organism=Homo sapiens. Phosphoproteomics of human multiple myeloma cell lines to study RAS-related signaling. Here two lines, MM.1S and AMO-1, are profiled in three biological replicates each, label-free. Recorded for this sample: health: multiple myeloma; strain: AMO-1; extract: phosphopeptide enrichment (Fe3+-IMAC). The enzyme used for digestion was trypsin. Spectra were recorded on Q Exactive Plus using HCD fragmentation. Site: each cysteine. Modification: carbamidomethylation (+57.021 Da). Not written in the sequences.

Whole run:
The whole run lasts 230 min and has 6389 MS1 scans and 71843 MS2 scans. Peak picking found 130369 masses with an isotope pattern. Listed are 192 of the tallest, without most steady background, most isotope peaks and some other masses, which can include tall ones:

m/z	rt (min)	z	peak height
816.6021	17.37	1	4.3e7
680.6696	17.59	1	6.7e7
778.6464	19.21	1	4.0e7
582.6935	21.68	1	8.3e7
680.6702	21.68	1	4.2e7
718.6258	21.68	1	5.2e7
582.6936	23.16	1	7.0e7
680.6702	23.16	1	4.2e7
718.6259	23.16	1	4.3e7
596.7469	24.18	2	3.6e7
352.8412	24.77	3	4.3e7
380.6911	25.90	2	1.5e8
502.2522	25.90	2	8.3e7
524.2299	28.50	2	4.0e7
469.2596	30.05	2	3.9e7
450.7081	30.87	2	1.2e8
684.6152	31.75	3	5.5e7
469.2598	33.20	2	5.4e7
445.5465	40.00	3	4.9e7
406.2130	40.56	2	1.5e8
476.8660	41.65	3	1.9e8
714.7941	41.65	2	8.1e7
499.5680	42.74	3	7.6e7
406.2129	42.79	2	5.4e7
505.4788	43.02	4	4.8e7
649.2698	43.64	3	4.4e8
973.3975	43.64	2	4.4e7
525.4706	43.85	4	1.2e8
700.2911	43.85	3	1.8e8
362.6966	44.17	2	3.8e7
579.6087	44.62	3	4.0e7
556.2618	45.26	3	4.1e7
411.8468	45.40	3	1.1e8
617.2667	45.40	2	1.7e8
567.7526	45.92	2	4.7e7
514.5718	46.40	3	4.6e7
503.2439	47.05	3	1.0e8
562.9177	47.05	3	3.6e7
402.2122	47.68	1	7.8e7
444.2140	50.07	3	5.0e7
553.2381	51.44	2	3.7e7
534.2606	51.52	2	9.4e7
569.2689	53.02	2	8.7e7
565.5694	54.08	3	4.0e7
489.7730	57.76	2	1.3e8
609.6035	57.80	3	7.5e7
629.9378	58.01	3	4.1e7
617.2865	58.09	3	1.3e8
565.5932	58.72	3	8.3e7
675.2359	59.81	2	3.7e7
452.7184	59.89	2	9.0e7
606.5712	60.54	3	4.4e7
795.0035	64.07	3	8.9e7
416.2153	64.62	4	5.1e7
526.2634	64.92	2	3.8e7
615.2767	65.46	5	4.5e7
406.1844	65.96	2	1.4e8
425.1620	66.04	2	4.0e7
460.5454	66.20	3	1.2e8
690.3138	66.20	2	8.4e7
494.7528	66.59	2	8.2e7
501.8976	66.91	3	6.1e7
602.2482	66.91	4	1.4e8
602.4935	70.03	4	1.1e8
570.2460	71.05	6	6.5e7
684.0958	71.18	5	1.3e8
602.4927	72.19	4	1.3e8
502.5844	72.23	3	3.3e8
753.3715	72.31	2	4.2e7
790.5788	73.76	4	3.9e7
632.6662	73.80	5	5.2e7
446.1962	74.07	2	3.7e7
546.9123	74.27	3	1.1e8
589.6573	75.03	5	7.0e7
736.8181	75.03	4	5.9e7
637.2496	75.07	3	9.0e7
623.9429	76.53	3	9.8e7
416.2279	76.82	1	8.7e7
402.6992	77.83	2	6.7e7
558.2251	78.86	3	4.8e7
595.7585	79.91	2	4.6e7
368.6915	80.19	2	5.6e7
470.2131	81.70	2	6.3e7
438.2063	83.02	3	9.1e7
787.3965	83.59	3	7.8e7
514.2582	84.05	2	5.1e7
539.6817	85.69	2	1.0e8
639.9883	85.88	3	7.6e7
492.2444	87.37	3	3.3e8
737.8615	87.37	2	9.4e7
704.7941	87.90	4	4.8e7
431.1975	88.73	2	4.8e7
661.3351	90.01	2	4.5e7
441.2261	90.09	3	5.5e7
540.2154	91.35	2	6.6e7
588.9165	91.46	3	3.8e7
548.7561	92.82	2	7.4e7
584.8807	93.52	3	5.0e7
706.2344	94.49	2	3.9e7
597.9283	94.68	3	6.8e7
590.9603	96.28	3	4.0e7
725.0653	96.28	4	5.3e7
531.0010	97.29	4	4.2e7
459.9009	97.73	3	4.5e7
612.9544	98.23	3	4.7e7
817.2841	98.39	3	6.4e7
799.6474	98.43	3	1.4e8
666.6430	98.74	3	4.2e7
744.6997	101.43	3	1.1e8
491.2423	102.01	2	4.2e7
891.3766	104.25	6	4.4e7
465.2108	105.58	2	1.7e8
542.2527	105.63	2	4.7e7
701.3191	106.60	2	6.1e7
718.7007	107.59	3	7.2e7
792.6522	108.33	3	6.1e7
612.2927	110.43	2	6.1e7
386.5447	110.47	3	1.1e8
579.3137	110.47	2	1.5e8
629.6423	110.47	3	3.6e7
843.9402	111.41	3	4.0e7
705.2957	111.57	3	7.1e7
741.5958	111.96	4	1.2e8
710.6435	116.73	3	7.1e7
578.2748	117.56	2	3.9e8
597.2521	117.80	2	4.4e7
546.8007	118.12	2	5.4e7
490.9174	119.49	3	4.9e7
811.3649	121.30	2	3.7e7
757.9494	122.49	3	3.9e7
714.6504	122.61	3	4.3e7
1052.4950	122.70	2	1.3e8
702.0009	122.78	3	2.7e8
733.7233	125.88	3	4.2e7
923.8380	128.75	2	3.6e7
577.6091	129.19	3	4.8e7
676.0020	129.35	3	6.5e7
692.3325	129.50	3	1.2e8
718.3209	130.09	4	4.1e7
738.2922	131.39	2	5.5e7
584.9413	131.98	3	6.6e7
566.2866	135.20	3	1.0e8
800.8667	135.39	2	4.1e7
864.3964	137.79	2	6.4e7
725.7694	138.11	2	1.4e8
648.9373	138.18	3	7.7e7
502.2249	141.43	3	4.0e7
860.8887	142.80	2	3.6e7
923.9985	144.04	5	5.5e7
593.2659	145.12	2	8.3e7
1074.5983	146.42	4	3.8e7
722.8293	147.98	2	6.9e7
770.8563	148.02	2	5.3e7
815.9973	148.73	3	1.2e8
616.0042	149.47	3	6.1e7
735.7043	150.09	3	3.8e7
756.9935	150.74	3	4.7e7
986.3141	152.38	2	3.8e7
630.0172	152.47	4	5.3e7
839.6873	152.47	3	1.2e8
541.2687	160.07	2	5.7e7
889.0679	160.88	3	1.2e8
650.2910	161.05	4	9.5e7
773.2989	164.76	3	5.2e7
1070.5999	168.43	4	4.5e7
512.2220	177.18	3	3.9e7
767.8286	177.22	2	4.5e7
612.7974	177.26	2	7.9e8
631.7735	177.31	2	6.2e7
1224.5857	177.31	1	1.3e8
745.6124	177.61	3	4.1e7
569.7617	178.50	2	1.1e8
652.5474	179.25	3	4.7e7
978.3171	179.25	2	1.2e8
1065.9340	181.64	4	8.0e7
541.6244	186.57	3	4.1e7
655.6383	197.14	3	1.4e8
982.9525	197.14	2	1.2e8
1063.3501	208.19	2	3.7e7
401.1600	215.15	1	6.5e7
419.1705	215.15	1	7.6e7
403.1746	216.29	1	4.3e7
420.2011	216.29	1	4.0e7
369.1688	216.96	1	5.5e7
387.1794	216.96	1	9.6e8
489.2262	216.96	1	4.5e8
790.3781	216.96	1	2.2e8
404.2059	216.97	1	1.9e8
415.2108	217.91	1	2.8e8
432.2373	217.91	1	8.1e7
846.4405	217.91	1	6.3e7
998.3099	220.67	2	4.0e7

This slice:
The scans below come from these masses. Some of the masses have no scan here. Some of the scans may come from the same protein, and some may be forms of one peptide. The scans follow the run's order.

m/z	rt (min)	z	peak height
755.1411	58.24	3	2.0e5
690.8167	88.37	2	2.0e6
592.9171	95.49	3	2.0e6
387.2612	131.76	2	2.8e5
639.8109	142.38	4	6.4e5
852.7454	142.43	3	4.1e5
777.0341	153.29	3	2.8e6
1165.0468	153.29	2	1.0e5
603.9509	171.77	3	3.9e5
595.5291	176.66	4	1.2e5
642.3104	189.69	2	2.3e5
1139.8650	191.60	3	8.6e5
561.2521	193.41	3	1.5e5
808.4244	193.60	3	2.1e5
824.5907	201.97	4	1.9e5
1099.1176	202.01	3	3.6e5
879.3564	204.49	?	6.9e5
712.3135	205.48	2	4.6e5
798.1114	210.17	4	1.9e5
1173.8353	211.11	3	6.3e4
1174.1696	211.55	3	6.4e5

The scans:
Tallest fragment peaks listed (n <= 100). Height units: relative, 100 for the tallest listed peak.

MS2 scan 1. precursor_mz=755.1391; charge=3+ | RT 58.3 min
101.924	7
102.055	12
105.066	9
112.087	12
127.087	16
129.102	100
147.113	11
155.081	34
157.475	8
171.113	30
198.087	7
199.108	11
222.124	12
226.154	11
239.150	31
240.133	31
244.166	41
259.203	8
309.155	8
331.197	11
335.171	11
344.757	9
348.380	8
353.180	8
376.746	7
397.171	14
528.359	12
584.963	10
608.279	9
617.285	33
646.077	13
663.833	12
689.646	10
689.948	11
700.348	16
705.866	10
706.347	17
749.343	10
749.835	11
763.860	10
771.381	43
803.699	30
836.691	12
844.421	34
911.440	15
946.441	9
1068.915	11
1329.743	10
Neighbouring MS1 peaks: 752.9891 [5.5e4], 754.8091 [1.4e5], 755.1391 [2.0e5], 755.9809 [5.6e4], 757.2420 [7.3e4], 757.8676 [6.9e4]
Interpretation: none found

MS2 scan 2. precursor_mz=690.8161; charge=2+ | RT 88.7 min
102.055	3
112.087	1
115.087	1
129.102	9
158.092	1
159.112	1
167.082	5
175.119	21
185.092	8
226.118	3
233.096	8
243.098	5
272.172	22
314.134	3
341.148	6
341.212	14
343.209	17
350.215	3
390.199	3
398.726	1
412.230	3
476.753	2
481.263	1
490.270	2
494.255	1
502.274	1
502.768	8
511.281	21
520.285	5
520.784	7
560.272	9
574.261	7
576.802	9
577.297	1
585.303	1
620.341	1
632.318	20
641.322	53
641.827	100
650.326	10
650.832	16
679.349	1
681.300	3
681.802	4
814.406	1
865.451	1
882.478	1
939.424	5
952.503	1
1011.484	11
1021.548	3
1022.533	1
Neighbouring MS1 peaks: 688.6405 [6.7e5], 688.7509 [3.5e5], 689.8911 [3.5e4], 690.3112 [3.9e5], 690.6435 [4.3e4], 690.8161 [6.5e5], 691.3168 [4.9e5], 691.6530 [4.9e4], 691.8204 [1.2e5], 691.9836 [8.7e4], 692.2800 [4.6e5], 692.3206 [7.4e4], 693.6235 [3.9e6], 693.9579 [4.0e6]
Interpretation: (+42.01)-AEASSLGRQS(+79.97)PR
Assignment confidence: very strong
Protein: Mesoderm induction early response protein 2 (MIER2, Q8N344)
Fragment matches:
- imm. E, 102.055
- imm. R-NH3, 112.087
- y1-NH3, 158.092
- y1, 175.119
- b2, 243.098
- y2, 272.172
- b3, 314.134
- y10-H3PO4^2, 520.784
- y11-H3PO4^2, 585.303
- precursor-H3PO4^2, 641.827
- b8, 814.406
- b10-H3PO4, 1011.484

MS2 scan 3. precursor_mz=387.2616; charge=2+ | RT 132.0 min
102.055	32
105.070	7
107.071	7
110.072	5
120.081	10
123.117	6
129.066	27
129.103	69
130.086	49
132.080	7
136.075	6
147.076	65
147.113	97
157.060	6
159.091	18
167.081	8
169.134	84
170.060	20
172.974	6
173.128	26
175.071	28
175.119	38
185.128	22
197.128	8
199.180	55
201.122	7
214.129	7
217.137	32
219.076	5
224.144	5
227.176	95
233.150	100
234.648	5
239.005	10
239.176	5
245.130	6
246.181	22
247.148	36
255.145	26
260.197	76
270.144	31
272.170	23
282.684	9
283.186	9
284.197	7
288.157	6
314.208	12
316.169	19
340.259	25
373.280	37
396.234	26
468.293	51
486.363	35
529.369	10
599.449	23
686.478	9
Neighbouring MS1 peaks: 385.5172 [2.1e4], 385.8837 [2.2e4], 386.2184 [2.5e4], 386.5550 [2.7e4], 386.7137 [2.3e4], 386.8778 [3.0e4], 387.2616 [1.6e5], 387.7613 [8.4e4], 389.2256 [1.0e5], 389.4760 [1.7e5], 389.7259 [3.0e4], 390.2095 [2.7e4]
Interpretation: SSLIILK
Assignment confidence: moderate
Runners-up: SSILIIK [very weak]; SSLIIIK [very weak]
The sequence fits with Ile and with Leu.
Protein: Titin (TTN, Q8WZ42) (or a close relative)
Fragment matches for the first candidate:
- y1-H2O, 129.103
- y1-NH3, 130.086
- a2, 147.076
- y1, 147.113
- b2-H2O, 157.060
- b2, 175.071
- y2, 260.197
- b3-H2O, 270.144
- b3, 288.157
- int. SLI, 314.208
- int. LII, 340.259
- y3, 373.280
- y4, 486.363
- y5, 599.449
- y6, 686.478

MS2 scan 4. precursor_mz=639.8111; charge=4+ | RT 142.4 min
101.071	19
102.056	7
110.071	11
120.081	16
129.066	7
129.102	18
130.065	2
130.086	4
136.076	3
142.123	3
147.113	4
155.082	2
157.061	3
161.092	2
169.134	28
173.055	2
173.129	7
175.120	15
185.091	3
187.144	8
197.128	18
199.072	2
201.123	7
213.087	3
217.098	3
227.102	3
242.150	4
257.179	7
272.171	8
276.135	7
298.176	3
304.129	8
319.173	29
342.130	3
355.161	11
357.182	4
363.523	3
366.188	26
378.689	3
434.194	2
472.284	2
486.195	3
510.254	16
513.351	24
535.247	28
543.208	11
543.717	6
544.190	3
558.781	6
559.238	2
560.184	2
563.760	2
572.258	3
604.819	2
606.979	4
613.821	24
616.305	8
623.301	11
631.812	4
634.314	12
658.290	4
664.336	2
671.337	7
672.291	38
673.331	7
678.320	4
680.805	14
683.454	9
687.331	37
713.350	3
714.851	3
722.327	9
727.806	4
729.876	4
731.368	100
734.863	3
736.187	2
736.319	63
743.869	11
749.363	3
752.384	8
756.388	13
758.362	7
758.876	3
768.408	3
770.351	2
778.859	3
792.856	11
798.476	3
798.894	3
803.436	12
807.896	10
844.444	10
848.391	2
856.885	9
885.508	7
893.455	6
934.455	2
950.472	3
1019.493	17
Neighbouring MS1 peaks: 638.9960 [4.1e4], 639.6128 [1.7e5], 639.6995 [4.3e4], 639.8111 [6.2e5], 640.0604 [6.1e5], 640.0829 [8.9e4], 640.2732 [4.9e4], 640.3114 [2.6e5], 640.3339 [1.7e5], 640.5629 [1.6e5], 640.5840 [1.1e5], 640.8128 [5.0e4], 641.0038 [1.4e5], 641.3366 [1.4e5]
Interpretation: ARVVNTDHGS(+79.97)PEQLQIPVTDSGR
Assignment confidence: very strong
Protein: Splicing regulator SDE2 (SDE2, Q6IQ49)
Fragment matches:
- imm. Q, 101.071
- imm. E, 102.056
- imm. H, 110.071
- int. PV-CO, 169.134
- int. VT-CO, 173.129
- y1, 175.120
- int. PV, 197.128
- int. VT, 201.123
- int. PE, 227.102
- int. QL, 242.150
- int. PVT, 298.176
- y3, 319.173
- int. PEQ, 355.161
- y7-H2O^2, 357.182
- y7^2, 366.188
- y4, 434.194
- b10-H3PO4^2, 510.254
- y5, 535.247
- b11-H3PO4^2, 558.781
- b10^2, 559.238
- y6-H2O, 616.305
- b12-H3PO4^2, 623.301
- y6, 634.314
- b12^2, 672.291
- b13-H3PO4^2, 687.331
- y7-H2O, 713.350
- b13-NH3^2, 727.806
- y7, 731.368
- b13^2, 736.319
- b14-H3PO4^2, 743.869
- b7, 756.388
- b14^2, 792.856
- b15-H3PO4^2, 807.896
- y8, 844.444
- b15-NH3^2, 848.391
- b15^2, 856.885
- b8, 893.455
- b9, 950.472
- b10-H3PO4, 1019.493

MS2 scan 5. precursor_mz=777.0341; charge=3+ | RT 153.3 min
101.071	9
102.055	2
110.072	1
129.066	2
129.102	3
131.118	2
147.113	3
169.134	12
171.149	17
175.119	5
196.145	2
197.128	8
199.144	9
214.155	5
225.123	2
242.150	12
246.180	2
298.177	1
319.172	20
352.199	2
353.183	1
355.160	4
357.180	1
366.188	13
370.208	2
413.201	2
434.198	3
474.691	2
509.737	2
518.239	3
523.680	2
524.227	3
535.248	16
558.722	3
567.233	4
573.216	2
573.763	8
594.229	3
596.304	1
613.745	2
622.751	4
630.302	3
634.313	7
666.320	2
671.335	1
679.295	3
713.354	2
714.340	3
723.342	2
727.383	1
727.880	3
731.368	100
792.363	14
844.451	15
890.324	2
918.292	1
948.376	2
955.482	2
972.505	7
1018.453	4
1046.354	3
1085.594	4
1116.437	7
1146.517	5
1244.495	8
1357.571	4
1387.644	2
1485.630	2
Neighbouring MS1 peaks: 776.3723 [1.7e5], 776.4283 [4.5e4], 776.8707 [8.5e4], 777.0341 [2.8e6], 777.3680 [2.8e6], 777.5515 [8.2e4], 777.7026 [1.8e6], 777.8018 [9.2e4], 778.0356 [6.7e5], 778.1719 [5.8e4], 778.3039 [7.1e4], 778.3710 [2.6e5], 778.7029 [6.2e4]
Against scan 4, the neutral mass is about 227.13 Da lighter. Recurring here: scan 4's y1, y3, y4, y5, y6, y7, y7^2 and y8. Shifted by that mass, divided by the ion's charge: scan 4's b8 to 666.320 (b6 here), b9 to 723.342 (b7 here), b12^2 to 558.722 (b10^2 here), b13^2 to 622.751 (b11^2 here), b14^2 to 679.295 (b12^2 here).
Interpretation: VVNTDHGS(+79.97)PEQLQIPVTDSGR
Assignment confidence: very strong
Protein: Splicing regulator SDE2 (SDE2, Q6IQ49)
Fragment matches:
- imm. Q, 101.071
- imm. E, 102.055
- imm. H, 110.072
- int. PV-CO, 169.134
- a2, 171.149
- y1, 175.119
- int. PV, 197.128
- b2, 199.144
- int. QL-CO, 214.155
- int. QL, 242.150
- int. PVT, 298.177
- y3, 319.172
- int. PEQ, 355.160
- y7-H2O^2, 357.180
- y7^2, 366.188
- int. QLQ, 370.208
- int. PVTD, 413.201
- y4, 434.198
- b10-H3PO4^2, 509.737
- y5, 535.248
- b10^2, 558.722
- b11-H3PO4^2, 573.763
- int. PEQLQ, 596.304
- b11-H2O^2, 613.745
- b11^2, 622.751
- b12-H3PO4^2, 630.302
- y6, 634.313
- b6, 666.320
- b12^2, 679.295
- y7-H2O, 713.354
- y7-NH3, 714.340
- b7, 723.342
- y7, 731.368
- b8-H3PO4, 792.363
- y8, 844.451
- y9-NH3, 955.482
- y9, 972.505
- b10-H3PO4, 1018.453
- y10, 1085.594
- b10, 1116.437
- b11-H3PO4, 1146.517
- b11, 1244.495
- b12, 1357.571
- b13, 1485.630

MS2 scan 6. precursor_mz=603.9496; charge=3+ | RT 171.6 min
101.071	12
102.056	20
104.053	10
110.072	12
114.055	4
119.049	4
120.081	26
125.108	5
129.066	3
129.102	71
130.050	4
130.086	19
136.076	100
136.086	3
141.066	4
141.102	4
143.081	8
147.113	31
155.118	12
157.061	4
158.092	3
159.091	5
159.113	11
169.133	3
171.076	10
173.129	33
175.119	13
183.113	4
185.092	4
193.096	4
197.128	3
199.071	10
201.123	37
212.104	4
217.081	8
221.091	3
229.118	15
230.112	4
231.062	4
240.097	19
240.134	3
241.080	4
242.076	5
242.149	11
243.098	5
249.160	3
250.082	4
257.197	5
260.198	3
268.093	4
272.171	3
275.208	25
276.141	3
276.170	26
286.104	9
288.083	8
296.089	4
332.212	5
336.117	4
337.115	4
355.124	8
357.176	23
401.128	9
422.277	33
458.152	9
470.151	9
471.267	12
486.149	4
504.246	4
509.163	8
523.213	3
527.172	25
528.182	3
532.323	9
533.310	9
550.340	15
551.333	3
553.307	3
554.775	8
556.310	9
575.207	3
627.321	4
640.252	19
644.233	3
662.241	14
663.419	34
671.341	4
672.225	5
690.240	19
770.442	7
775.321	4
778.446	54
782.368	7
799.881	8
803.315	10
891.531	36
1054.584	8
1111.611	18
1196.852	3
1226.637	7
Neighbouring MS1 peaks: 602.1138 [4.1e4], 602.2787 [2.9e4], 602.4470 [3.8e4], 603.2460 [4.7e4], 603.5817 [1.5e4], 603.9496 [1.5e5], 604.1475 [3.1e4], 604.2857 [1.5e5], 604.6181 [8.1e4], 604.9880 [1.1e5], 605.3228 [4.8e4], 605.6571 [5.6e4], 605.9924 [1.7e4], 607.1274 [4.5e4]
Interpretation: LSS(+79.97)TDDGYIDLQFKK
Assignment confidence: weak
Runners-up: LSST(+79.97)DDGYIDLQFKK [very weak]; LS(+79.97)STDDGYIDLQFKK [very weak]
Localization is not certain.
Protein: Transmembrane protein 230 (TMEM230, Q96A57)
Fragment matches for the first candidate:
- imm. Q, 101.071
- imm. F, 120.081
- y1-H2O, 129.102
- y1-NH3, 130.086
- imm. Y, 136.076
- y1, 147.113
- a2, 173.129
- b2-H2O, 183.113
- int. GY-CO, 193.096
- int. TD-H2O, 199.071
- b2, 201.123
- int. TD, 217.081
- int. GY, 221.091
- int. ID, 229.118
- int. DD, 231.062
- int. LQ, 242.149
- y2-H2O, 257.197
- y2, 275.208
- int. FK, 276.170
- int. DDG, 288.083
- y5^2, 332.212
- int. DGY, 336.117
- int. DLQ, 357.176
- y3, 422.277
- int. DLQF, 504.246
- y4-H2O, 532.323
- y4-NH3, 533.310
- y4, 550.340
- y9^2, 556.310
- y5, 663.419
- y11^2, 671.341
- y6, 778.446
- y14-H3PO4^2, 799.881
- y7, 891.531
- y8, 1054.584
- y9, 1111.611
- y10, 1226.637

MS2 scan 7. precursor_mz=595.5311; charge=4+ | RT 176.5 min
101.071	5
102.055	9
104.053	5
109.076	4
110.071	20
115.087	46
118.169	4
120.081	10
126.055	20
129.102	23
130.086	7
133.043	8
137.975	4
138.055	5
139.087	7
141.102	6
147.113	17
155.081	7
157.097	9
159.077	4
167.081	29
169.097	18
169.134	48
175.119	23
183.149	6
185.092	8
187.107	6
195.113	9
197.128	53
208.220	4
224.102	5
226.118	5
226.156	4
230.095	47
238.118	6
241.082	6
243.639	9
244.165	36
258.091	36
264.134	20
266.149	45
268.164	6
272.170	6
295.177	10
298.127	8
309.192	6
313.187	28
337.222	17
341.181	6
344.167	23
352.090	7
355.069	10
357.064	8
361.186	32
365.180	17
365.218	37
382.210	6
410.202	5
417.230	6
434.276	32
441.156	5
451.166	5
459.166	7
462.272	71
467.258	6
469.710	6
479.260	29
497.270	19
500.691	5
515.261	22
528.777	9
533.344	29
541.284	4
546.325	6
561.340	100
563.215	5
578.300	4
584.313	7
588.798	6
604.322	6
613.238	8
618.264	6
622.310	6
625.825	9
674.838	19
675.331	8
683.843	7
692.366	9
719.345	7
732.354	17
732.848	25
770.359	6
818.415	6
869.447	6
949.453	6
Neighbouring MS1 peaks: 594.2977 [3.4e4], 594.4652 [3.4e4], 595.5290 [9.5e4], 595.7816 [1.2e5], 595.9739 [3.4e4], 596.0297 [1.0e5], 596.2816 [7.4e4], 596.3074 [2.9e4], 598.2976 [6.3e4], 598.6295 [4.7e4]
Interpretation: VPPAPVPCPPPS(+79.97)PGPSAVPSS(+79.97)PK
Assignment confidence: moderate
Runners-up: VPPAPVPCPPPSPGPS(+79.97)AVPSS(+79.97)PK [very weak]
Localization is not certain.
Protein: BAG family molecular chaperone regulator 3 (BAG3, O95817)
Fragment matches for the first candidate:
- y1-H2O, 129.102
- y1-NH3, 130.086
- imm. C(cam), 133.043
- y1, 147.113
- y3-H3PO4^2, 157.097
- a2, 169.134
- b2, 197.128
- y2-H2O, 226.156
- y2, 244.165
- int. PPA, 266.149
- int. APV, 268.164
- y5^2, 298.127
- y3-H3PO4, 313.187
- a4, 337.222
- int. PSS(+79.97), 352.090
- b4, 365.218
- int. PGPSA, 410.202
- a5, 434.276
- int. PPPS(+79.97), 459.166
- b5, 462.272
- y5-H3PO4, 497.270
- a6, 533.344
- b6, 561.340
- int. PPPS(+79.97)PG, 613.238
- y15-H3PO4^2, 732.354
- b8, 818.415

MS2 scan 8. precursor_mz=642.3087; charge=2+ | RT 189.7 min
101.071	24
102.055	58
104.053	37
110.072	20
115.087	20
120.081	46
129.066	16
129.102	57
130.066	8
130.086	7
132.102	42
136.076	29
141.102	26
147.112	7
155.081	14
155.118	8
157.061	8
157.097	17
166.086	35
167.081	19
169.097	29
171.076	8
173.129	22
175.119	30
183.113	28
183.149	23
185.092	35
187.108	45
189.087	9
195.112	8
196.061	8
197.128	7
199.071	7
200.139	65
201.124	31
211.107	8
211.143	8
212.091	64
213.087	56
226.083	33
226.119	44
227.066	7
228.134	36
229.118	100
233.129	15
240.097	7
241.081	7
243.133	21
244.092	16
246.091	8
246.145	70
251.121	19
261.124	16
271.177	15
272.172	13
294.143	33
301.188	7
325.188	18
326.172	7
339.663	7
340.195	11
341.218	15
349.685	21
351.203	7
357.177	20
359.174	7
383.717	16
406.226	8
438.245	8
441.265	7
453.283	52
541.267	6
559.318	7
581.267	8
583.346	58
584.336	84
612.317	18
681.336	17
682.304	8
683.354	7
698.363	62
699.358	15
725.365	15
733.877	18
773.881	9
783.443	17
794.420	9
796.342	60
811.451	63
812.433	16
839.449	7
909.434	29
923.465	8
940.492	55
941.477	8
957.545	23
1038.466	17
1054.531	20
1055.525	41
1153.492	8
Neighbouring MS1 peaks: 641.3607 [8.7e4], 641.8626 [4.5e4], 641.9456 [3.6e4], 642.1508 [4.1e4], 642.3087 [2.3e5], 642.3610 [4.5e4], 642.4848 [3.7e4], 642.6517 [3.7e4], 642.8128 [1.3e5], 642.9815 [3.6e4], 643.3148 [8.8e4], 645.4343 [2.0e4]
Interpretation: KAAS(+79.97)LMNLENI
Assignment confidence: very strong
Protein: Sodium channel and clathrin linker 1 (SCLT1, Q96NL6)
Fragment matches:
- imm. E, 102.055
- imm. M, 104.053
- y1, 132.102
- b2-NH3, 183.113
- b2, 200.139
- y2-H2O, 228.134
- y2-NH3, 229.118
- y2, 246.145
- b3, 271.177
- b4-H3PO4, 340.195
- b7-H3PO4^2, 349.685
- y3-H2O, 357.177
- int. LMN, 359.174
- b8-H3PO4^2, 406.226
- b5-H3PO4, 453.283
- b6, 682.304
- b7-H3PO4, 698.363
- b7, 796.342
- b8-H3PO4, 811.451
- b8, 909.434
- b9-H3PO4, 940.492
- b9, 1038.466
- b10-H3PO4, 1054.531

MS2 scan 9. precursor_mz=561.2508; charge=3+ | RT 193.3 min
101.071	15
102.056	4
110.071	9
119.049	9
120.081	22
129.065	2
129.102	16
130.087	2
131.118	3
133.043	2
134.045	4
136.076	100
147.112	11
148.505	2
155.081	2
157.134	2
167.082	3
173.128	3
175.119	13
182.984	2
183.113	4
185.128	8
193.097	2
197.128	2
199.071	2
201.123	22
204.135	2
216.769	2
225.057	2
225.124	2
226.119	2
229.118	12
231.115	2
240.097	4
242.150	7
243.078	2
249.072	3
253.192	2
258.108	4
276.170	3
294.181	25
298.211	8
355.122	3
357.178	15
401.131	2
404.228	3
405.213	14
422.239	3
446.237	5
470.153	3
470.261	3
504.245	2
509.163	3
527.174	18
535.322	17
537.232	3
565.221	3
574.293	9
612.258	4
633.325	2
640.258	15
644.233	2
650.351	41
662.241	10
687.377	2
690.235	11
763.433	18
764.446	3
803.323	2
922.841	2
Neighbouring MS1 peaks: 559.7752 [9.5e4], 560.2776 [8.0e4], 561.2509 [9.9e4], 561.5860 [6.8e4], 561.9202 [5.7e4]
Interpretation: LSS(+79.97)TDDGYIDLQFK
Assignment confidence: weak
Runners-up: LSST(+79.97)DDGYIDLQFK [weak]; LS(+79.97)STDDGYIDLQFK [very weak]; LSSTDDGY(+79.97)IDLQFK [very weak]
Localization is not certain.
Protein: Transmembrane protein 230 (TMEM230, Q96A57)
Fragment matches for the first candidate:
- imm. Q, 101.071
- imm. F, 120.081
- y1-H2O, 129.102
- y1-NH3, 130.087
- imm. Y, 136.076
- y1, 147.112
- a2, 173.128
- b2-H2O, 183.113
- b2, 201.123
- int. ID, 229.118
- int. LQ, 242.150
- y2-H2O, 276.170
- y2, 294.181
- int. DLQ, 357.178
- y3-H2O, 404.228
- y3-NH3, 405.213
- y3, 422.239
- int. IDLQ, 470.261
- int. DLQF, 504.245
- y4, 535.322
- y5-NH3, 633.325
- y5, 650.351
- y6, 763.433

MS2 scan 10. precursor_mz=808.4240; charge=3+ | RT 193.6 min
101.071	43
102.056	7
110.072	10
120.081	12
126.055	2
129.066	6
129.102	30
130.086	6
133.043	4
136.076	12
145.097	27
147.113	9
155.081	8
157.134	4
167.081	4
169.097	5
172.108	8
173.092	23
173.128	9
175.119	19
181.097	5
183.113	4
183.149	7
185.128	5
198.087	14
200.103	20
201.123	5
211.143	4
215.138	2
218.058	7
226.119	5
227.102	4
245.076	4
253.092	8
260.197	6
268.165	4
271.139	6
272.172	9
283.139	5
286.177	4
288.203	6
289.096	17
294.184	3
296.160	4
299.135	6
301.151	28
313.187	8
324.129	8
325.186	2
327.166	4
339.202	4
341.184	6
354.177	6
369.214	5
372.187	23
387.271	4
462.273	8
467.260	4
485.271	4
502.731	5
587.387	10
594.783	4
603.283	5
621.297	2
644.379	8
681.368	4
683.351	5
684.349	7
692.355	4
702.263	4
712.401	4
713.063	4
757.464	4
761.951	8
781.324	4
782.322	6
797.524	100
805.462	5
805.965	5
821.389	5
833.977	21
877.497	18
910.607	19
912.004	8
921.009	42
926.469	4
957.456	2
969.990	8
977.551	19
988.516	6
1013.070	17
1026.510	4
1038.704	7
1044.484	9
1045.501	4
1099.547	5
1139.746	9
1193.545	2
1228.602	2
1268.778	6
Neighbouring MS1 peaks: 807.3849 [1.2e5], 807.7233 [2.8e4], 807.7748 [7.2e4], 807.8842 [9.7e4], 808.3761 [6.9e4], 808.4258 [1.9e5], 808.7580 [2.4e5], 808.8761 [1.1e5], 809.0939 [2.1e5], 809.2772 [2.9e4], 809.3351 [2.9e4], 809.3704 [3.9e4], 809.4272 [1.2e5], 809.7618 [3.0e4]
Interpretation: TAQALSSGSGS(+79.97)QETKIPISLVLR
Assignment confidence: strong
Runners-up: TAQALSSGS(+79.97)GSQETKIPISLVLR [very weak]
Localization is not certain.
Protein: Serine/threonine-protein kinase OSR1 (OXSR1, O95747)
Fragment matches for the first candidate:
- imm. Q, 101.071
- imm. E, 102.056
- a2, 145.097
- b2-H2O, 155.081
- int. AL-CO, 157.134
- int. AQ-CO, 172.108
- b2, 173.092
- int. LS-CO, 173.128
- y1, 175.119
- int. LS-H2O, 183.113
- int. IP-CO, 183.149
- int. AL, 185.128
- int. AQ, 200.103
- int. LS, 201.123
- int. IP, 211.143
- int. AQA, 271.139
- b3-H2O, 283.139
- y2, 288.203
- b3, 301.151
- int. QAL, 313.187
- b4-H2O, 354.177
- b4, 372.187
- y3, 387.271
- b5-H2O, 467.260
- b5, 485.271
- y5, 587.387
- y14-H3PO4^2, 761.951
- y7, 797.524
- y15-H3PO4^2, 805.462
- y15-H3PO4^2 13C, 805.965
- y16-H3PO4^2, 833.977
- y17-H3PO4^2, 877.497
- y8, 910.607
- y18-H3PO4^2, 921.009
- y18^2, 969.990
- y19-H3PO4^2, 977.551
- y20-H3PO4^2, 1013.070
- y9, 1038.704
- y10, 1139.746

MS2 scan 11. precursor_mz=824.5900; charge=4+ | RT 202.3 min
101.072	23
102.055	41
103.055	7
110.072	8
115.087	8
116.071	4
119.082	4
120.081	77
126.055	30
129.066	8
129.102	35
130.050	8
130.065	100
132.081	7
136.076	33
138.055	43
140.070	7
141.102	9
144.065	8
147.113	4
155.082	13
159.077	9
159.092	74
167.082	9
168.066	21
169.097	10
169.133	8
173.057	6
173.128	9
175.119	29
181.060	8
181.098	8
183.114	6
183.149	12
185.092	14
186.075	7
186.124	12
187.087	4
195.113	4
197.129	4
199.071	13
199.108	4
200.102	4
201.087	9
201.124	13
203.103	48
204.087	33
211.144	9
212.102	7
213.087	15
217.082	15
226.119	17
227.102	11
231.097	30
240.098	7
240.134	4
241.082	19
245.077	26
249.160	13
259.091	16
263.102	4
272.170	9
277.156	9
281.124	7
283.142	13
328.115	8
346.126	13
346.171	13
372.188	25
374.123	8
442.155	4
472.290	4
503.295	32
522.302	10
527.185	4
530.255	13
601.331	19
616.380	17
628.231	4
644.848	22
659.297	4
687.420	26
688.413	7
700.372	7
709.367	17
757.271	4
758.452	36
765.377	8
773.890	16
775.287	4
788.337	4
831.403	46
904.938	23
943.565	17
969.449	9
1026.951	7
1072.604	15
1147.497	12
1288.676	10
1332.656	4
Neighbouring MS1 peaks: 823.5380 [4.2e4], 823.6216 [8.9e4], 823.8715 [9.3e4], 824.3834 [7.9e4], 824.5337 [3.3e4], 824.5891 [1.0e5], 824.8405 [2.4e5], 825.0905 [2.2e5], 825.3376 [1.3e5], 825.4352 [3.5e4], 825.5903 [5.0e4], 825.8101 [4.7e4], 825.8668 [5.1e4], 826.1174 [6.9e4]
Interpretation: TEDGGWEWS(+79.97)DDEFDEESEEGKAAISQLR
Assignment confidence: very strong
Protein: Serine/threonine-protein kinase OSR1 (OXSR1, O95747)
Fragment matches:
- imm. Q, 101.072
- imm. E, 102.055
- imm. F, 120.081
- imm. W, 159.092
- int. DG, 173.057
- int. IS-CO, 173.128
- y1, 175.119
- int. IS-H2O, 183.114
- int. GK, 186.124
- int. ES-H2O, 199.071
- int. IS, 201.124
- a2, 203.103
- b2-H2O, 213.087
- int. ES, 217.082
- b2, 231.097
- int. EE-H2O, 241.082
- int. ED, 245.077
- int. EE, 259.091
- int. FD, 263.102
- b3-H2O, 328.115
- b3, 346.126
- int. DEE, 374.123
- b5-H2O, 442.155
- y9^2, 472.290
- y4, 503.295
- y11^2, 601.331
- y5, 616.380
- b6-H2O, 628.231
- y12^2, 644.848
- y6, 687.420
- y13-H2O^2, 700.372
- y13^2, 709.367
- b7-H2O, 757.271
- y7, 758.452
- y14-NH3^2, 765.377
- y14^2, 773.890
- b7, 775.287
- y15^2, 831.403
- y16^2, 904.938
- y9, 943.565
- y17^2, 969.449
- y10, 1072.604
- y12, 1288.676

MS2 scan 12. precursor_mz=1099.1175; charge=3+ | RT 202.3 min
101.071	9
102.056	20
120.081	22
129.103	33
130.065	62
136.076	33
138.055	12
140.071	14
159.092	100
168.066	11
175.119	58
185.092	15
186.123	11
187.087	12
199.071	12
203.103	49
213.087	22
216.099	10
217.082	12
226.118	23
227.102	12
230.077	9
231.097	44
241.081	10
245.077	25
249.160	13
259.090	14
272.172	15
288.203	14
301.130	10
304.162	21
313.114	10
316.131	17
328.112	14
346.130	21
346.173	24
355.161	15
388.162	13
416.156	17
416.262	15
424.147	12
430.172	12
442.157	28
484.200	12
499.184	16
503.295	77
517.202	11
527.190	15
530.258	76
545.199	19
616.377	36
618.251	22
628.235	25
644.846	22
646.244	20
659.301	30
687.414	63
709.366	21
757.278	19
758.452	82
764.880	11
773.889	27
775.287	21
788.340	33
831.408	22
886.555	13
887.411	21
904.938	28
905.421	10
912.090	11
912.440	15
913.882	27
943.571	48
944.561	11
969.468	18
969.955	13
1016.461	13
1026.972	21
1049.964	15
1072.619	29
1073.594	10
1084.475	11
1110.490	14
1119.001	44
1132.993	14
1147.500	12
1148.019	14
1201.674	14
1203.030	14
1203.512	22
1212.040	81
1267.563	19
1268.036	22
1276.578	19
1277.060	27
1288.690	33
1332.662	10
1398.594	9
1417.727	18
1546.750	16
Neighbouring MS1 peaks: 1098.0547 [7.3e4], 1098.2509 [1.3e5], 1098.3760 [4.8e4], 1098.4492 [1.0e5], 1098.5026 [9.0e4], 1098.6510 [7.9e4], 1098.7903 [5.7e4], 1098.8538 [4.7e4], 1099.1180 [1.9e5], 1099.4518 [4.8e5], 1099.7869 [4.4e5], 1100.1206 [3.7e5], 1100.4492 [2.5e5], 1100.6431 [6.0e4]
Same neutral mass as scan 11, at another charge and at about the same time. The peaks in common include that scan's y10, y12, y12^2, y13^2, y14^2, y15^2, y16^2 and y17^2.
Interpretation: TEDGGWEWS(+79.97)DDEFDEESEEGKAAISQLR
Assignment confidence: very strong
Protein: Serine/threonine-protein kinase OSR1 (OXSR1, O95747)
Fragment matches:
- imm. Q, 101.071
- imm. E, 102.056
- imm. F, 120.081
- imm. W, 159.092
- y1, 175.119
- int. GK, 186.123
- int. ES-H2O, 199.071
- a2, 203.103
- b2-H2O, 213.087
- int. SQ, 216.099
- int. ES, 217.082
- int. DGG, 230.077
- b2, 231.097
- int. ED, 245.077
- y2, 288.203
- int. GGW, 301.130
- int. WE, 316.131
- b3-H2O, 328.112
- b3, 346.130
- int. DGGW, 416.156
- y3, 416.262
- int. GGWE, 430.172
- b5-H2O, 442.157
- y4, 503.295
- y5, 616.377
- a6, 618.251
- b6-H2O, 628.235
- y12^2, 644.846
- b6, 646.244
- y6, 687.414
- y13^2, 709.366
- b7-H2O, 757.278
- y7, 758.452
- y14-H2O^2, 764.880
- y14^2, 773.889
- b7, 775.287
- y15^2, 831.408
- y8, 886.555
- y16^2, 904.938
- y9, 943.571
- y17^2, 969.468
- y18^2, 1026.972
- y10, 1072.619
- y19^2, 1084.475
- y20-H3PO4^2, 1119.001
- y21-H3PO4^2, 1212.040
- y12, 1288.690
- y13, 1417.727

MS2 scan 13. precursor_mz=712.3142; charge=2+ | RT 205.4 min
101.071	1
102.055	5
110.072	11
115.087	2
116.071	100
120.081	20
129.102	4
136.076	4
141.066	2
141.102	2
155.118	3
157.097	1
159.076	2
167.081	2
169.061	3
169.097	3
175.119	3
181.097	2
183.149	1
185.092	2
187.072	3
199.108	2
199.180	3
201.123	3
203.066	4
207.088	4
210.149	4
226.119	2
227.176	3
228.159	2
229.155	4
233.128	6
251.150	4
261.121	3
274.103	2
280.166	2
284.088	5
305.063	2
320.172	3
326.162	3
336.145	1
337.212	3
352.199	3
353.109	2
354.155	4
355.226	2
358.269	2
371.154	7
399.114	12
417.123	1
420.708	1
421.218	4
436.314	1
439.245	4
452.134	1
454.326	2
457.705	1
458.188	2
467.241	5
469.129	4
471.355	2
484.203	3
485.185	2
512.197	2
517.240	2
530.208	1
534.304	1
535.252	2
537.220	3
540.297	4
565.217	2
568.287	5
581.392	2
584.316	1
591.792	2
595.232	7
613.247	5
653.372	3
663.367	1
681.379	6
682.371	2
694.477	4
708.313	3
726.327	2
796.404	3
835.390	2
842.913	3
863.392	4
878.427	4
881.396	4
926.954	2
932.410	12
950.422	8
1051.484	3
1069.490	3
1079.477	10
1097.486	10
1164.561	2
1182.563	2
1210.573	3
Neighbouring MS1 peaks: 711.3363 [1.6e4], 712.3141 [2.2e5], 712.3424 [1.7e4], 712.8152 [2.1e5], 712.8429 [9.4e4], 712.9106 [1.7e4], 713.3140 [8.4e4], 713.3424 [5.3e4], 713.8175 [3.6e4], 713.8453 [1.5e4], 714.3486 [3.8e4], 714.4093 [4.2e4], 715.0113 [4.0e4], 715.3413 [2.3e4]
Interpretation: EGDDLTLHS(+79.97)FLP
Assignment confidence: weak
Runners-up: EGDDLT(+79.97)LHSFLP [weak]
Localization is not certain.
Protein: P-selectin glycoprotein ligand 1 (SELPLG, Q14242)
Fragment matches for the first candidate:
- a1, 102.055
- imm. H, 110.072
- y1, 116.071
- imm. F, 120.081
- a2, 159.076
- b2-H2O, 169.061
- b2, 187.072
- y2, 229.155
- int. LH, 251.150
- a3, 274.103
- b3-H2O, 284.088
- int. HS(+79.97), 305.063
- int. TLH, 352.199
- b4-H2O, 399.114
- b4, 417.123
- int. HS(+79.97)F, 452.134
- b5-H2O, 512.197
- b5, 530.208
- int. LHS(+79.97)F, 565.217
- b6-H2O, 613.247
- b7-H2O, 726.327
- b8-H2O, 863.392
- b8, 881.396
- b9-H3PO4, 950.422
- b10-H3PO4, 1097.486
- b11-H3PO4, 1210.573

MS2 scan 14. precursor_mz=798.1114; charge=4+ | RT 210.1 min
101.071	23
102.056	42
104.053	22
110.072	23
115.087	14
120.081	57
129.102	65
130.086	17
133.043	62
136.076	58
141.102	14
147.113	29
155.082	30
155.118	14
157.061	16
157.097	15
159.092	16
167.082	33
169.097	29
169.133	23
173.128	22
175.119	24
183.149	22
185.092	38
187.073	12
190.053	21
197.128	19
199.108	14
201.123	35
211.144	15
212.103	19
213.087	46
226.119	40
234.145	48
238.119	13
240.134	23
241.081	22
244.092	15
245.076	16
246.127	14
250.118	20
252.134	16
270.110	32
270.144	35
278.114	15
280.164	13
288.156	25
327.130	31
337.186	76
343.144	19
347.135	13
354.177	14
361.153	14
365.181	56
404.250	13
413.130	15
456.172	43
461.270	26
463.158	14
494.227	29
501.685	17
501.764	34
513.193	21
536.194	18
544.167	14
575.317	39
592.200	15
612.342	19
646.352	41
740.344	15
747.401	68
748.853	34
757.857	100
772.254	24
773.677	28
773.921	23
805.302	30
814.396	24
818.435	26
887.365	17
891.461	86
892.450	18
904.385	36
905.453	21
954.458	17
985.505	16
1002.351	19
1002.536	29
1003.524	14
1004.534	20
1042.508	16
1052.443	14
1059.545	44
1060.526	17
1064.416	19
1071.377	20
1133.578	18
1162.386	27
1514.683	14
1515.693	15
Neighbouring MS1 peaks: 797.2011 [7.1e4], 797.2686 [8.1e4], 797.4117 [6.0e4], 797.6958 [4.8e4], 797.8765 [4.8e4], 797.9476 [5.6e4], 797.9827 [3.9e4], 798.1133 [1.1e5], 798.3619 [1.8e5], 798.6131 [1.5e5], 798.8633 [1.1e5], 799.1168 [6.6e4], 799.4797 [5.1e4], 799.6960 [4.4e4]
Interpretation: NYS(+79.97)PTEMVCISSLLPDGGEGPSATANGGLSK
Assignment confidence: strong
Protein: P-selectin glycoprotein ligand 1 (SELPLG, Q14242)
Fragment matches:
- imm. E, 102.056
- imm. M, 104.053
- y1-H2O, 129.102
- y1-NH3, 130.086
- imm. C(cam), 133.043
- imm. Y, 136.076
- y1, 147.113
- y2, 234.145
- int. GGE, 244.092
- a2, 250.118
- int. PDG, 270.110
- b2, 278.114
- y6^2, 288.156
- int. PDGG, 327.130
- int. CIS-H2O, 343.144
- b3-H3PO4, 347.135
- int. CIS, 361.153
- y4, 404.250
- int. PDGGE, 456.172
- y5, 461.270
- y11^2, 501.764
- int. PDGGEG, 513.193
- y6, 575.317
- y7, 646.352
- y8, 747.401
- y17-H2O^2, 748.853
- y17^2, 757.857
- b6, 772.254
- y18^2, 814.396
- y9, 818.435
- b8-H3PO4, 904.385
- y10, 905.453
- y11-NH3, 985.505
- b8, 1002.351
- y11, 1002.536
- y12-NH3, 1042.508
- y12, 1059.545
- b9-H3PO4, 1064.416
- b9, 1162.386
- y17, 1514.683
- y17 13C, 1515.693

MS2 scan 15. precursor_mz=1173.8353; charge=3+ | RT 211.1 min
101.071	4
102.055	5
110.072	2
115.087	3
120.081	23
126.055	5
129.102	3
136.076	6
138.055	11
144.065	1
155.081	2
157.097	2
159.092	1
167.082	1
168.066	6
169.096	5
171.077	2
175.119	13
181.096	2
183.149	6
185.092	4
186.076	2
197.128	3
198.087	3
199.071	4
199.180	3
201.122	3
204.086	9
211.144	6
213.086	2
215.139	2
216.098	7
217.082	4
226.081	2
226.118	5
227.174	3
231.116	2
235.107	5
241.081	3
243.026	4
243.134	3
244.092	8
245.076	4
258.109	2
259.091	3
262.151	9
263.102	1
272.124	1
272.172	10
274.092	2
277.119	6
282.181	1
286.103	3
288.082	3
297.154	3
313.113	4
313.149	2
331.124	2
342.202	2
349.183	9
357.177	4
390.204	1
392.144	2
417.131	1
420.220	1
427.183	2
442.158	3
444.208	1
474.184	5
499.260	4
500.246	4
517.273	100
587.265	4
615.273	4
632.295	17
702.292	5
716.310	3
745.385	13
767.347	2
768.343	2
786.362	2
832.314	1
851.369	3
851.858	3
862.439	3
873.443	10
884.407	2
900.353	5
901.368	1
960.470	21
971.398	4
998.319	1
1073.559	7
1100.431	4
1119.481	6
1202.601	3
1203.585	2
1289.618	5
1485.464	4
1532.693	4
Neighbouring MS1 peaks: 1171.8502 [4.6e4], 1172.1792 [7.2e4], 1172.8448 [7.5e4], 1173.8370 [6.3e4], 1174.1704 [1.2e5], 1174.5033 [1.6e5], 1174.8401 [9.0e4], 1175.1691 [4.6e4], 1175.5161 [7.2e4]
Interpretation: SPSSDLDT(+79.97)DAEGDDFELLDQSELSQLDPASSR
Assignment confidence: very strong
Protein: Reticulophagy regulator 3 (RETREG3, Q86VR2)
Fragment matches:
- imm. Q, 101.071
- imm. E, 102.055
- imm. F, 120.081
- a2, 157.097
- b2-H2O, 167.082
- int. PA, 169.096
- y1, 175.119
- b2, 185.092
- int. QS-H2O, 198.087
- int. SE-H2O, 199.071
- int. LL-CO, 199.180
- int. LS, 201.122
- int. DP, 213.086
- int. EL-CO, 215.139
- int. QS, 216.098
- int. SE, 217.082
- int. LL, 227.174
- int. DF-CO, 235.107
- int. EL, 243.134
- int. DQ, 244.092
- int. AEG, 258.109
- y2, 262.151
- int. DF, 263.102
- b3, 272.124
- int. FE, 277.119
- int. GDD, 288.082
- int. DQS-H2O, 313.113
- int. DQS, 331.124
- int. LLD, 342.202
- y3, 349.183
- int. LDQ, 357.177
- int. FEL, 390.204
- int. DFE, 392.144
- y4, 420.220
- int. LDQS, 444.208
- b5, 474.184
- y5-H2O, 499.260
- y5-NH3, 500.246
- y5, 517.273
- b6, 587.265
- y6-NH3, 615.273
- y6, 632.295
- b7, 702.292
- y7, 745.385
- y8, 873.443
- b9-H3PO4, 900.353
- y9, 960.470
- b10-H3PO4, 971.398
- y10, 1073.559
- b11-H3PO4, 1100.431
- y11, 1202.601

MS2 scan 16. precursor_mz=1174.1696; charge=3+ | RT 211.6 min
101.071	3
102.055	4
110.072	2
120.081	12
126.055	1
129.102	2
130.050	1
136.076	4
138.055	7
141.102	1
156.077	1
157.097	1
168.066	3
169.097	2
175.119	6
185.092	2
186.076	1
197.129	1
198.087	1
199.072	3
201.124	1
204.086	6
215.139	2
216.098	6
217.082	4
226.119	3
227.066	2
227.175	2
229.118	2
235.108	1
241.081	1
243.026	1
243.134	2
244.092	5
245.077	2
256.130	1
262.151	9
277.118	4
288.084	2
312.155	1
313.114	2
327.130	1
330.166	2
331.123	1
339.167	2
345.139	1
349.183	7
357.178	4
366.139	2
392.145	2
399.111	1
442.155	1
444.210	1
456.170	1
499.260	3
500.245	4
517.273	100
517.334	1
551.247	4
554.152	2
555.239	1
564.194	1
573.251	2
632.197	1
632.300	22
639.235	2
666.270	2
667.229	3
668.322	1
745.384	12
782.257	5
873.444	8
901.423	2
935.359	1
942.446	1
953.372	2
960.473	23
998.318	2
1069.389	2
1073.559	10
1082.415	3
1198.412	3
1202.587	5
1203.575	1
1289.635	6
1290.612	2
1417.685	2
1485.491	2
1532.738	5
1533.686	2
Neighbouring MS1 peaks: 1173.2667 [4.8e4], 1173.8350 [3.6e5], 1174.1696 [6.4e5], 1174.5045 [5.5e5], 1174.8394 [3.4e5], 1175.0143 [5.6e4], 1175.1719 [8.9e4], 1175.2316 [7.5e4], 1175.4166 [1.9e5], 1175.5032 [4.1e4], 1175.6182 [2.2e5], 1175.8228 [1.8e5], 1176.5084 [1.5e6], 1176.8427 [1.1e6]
Interpretation: SPS(+79.97)SDLDTDAEGDDFELLDQSELSQLDPASSR picked at isotope +1
Assignment confidence: weak
Runners-up: SPSS(+79.97)DLDTDAEGDDFELLDQSELSQLDPASSR picked at isotope +1 [very weak]; S(+79.97)PSSDLDTDAEGDDFELLDQSELSQLDPASSR picked at isotope +1 [very weak]
Localization is not certain.
Protein: Reticulophagy regulator 3 (RETREG3, Q86VR2)
Fragment matches for the first candidate:
- imm. Q, 101.071
- imm. E, 102.055
- imm. F, 120.081
- int. PA-CO, 141.102
- a2, 157.097
- int. PA, 169.097
- y1, 175.119
- b2, 185.092
- int. QS-H2O, 198.087
- int. DT-H2O, 199.072
- int. LS, 201.124
- int. EL-CO, 215.139
- int. QS, 216.098
- int. DT, 217.082
- int. LL, 227.175
- int. DL, 229.118
- int. EL, 243.134
- int. DQ, 244.092
- int. PAS, 256.130
- y2, 262.151
- int. FE, 277.118
- int. GDD, 288.084
- int. LDT-H2O, 312.155
- int. DQS-H2O, 313.114
- int. QSE-H2O, 327.130
- int. LDT, 330.166
- int. DQS, 331.123
- int. QSE, 345.139
- y3, 349.183
- int. LDQ, 357.178
- int. DFE, 392.145
- int. LDQS, 444.210
- b5-H3PO4, 456.170
- y5-H2O, 499.260
- y5-NH3, 500.245
- y5, 517.273
- b5, 554.152
- y6, 632.300
- a6, 639.235
- b6, 667.229
- y7, 745.384
- b7, 782.257
- y8, 873.444
- y9, 960.473
- y10, 1073.559
- b11, 1198.412
- y12, 1289.635
- y13, 1417.685
- b14, 1485.491

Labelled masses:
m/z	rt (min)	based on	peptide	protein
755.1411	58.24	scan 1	unknown	-
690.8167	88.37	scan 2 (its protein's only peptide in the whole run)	(+42.01)-AEASSLGRQS(+79.97)PR	MIER2 (rests on one peptide)
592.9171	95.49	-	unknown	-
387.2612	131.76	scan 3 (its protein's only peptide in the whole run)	SSLIILK (I or L uncertain)	TTN (or a close relative) (rests on one peptide)
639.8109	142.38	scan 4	ARVVNTDHGS(+79.97)PEQLQIPVTDSGR	SDE2
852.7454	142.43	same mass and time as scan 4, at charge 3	ARVVNTDHGS(+79.97)PEQLQIPVTDSGR	SDE2
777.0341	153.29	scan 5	VVNTDHGS(+79.97)PEQLQIPVTDSGR	SDE2
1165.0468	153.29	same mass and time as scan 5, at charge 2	VVNTDHGS(+79.97)PEQLQIPVTDSGR	SDE2
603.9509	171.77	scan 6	LSS(+79.97)TDDGYIDLQFKK (site uncertain)	TMEM230
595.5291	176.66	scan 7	VPPAPVPCPPPS(+79.97)PGPSAVPSS(+79.97)PK (site uncertain)	BAG3
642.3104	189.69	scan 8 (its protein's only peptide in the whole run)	KAAS(+79.97)LMNLENI	SCLT1 (rests on one peptide)
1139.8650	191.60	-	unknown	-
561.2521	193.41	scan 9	LSS(+79.97)TDDGYIDLQFK (site uncertain)	TMEM230
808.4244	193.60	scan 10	TAQALSSGSGS(+79.97)QETKIPISLVLR (site uncertain)	OXSR1
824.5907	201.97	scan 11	TEDGGWEWS(+79.97)DDEFDEESEEGKAAISQLR	OXSR1
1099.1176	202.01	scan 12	TEDGGWEWS(+79.97)DDEFDEESEEGKAAISQLR	OXSR1
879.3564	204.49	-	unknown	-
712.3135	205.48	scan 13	EGDDLTLHS(+79.97)FLP (site uncertain)	SELPLG
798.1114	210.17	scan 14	NYS(+79.97)PTEMVCISSLLPDGGEGPSATANGGLSK	SELPLG
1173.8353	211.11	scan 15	SPSSDLDT(+79.97)DAEGDDFELLDQSELSQLDPASSR	RETREG3
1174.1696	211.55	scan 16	SPS(+79.97)SDLDTDAEGDDFELLDQSELSQLDPASSR picked at isotope +1 (site uncertain)	RETREG3

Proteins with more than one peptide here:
- Scans 4 and 5: 2 peptides of Splicing regulator SDE2 (SDE2, Q6IQ49). These scans cover residues 269-291 of its 451 residues.
- Scans 6 and 9: 2 peptides of Transmembrane protein 230 (TMEM230, Q96A57). These scans cover residues 22-36 of its 120 residues.
- Scans 10, 11 and 12: 2 peptides of Serine/threonine-protein kinase OSR1 (OXSR1, O95747). These scans cover residues 331-358 and 417-439 of its 527 residues.
- Scans 13 and 14: 2 peptides of P-selectin glycoprotein ligand 1 (SELPLG, Q14242). These scans cover residues 356-386 and 401-412 of its 412 residues.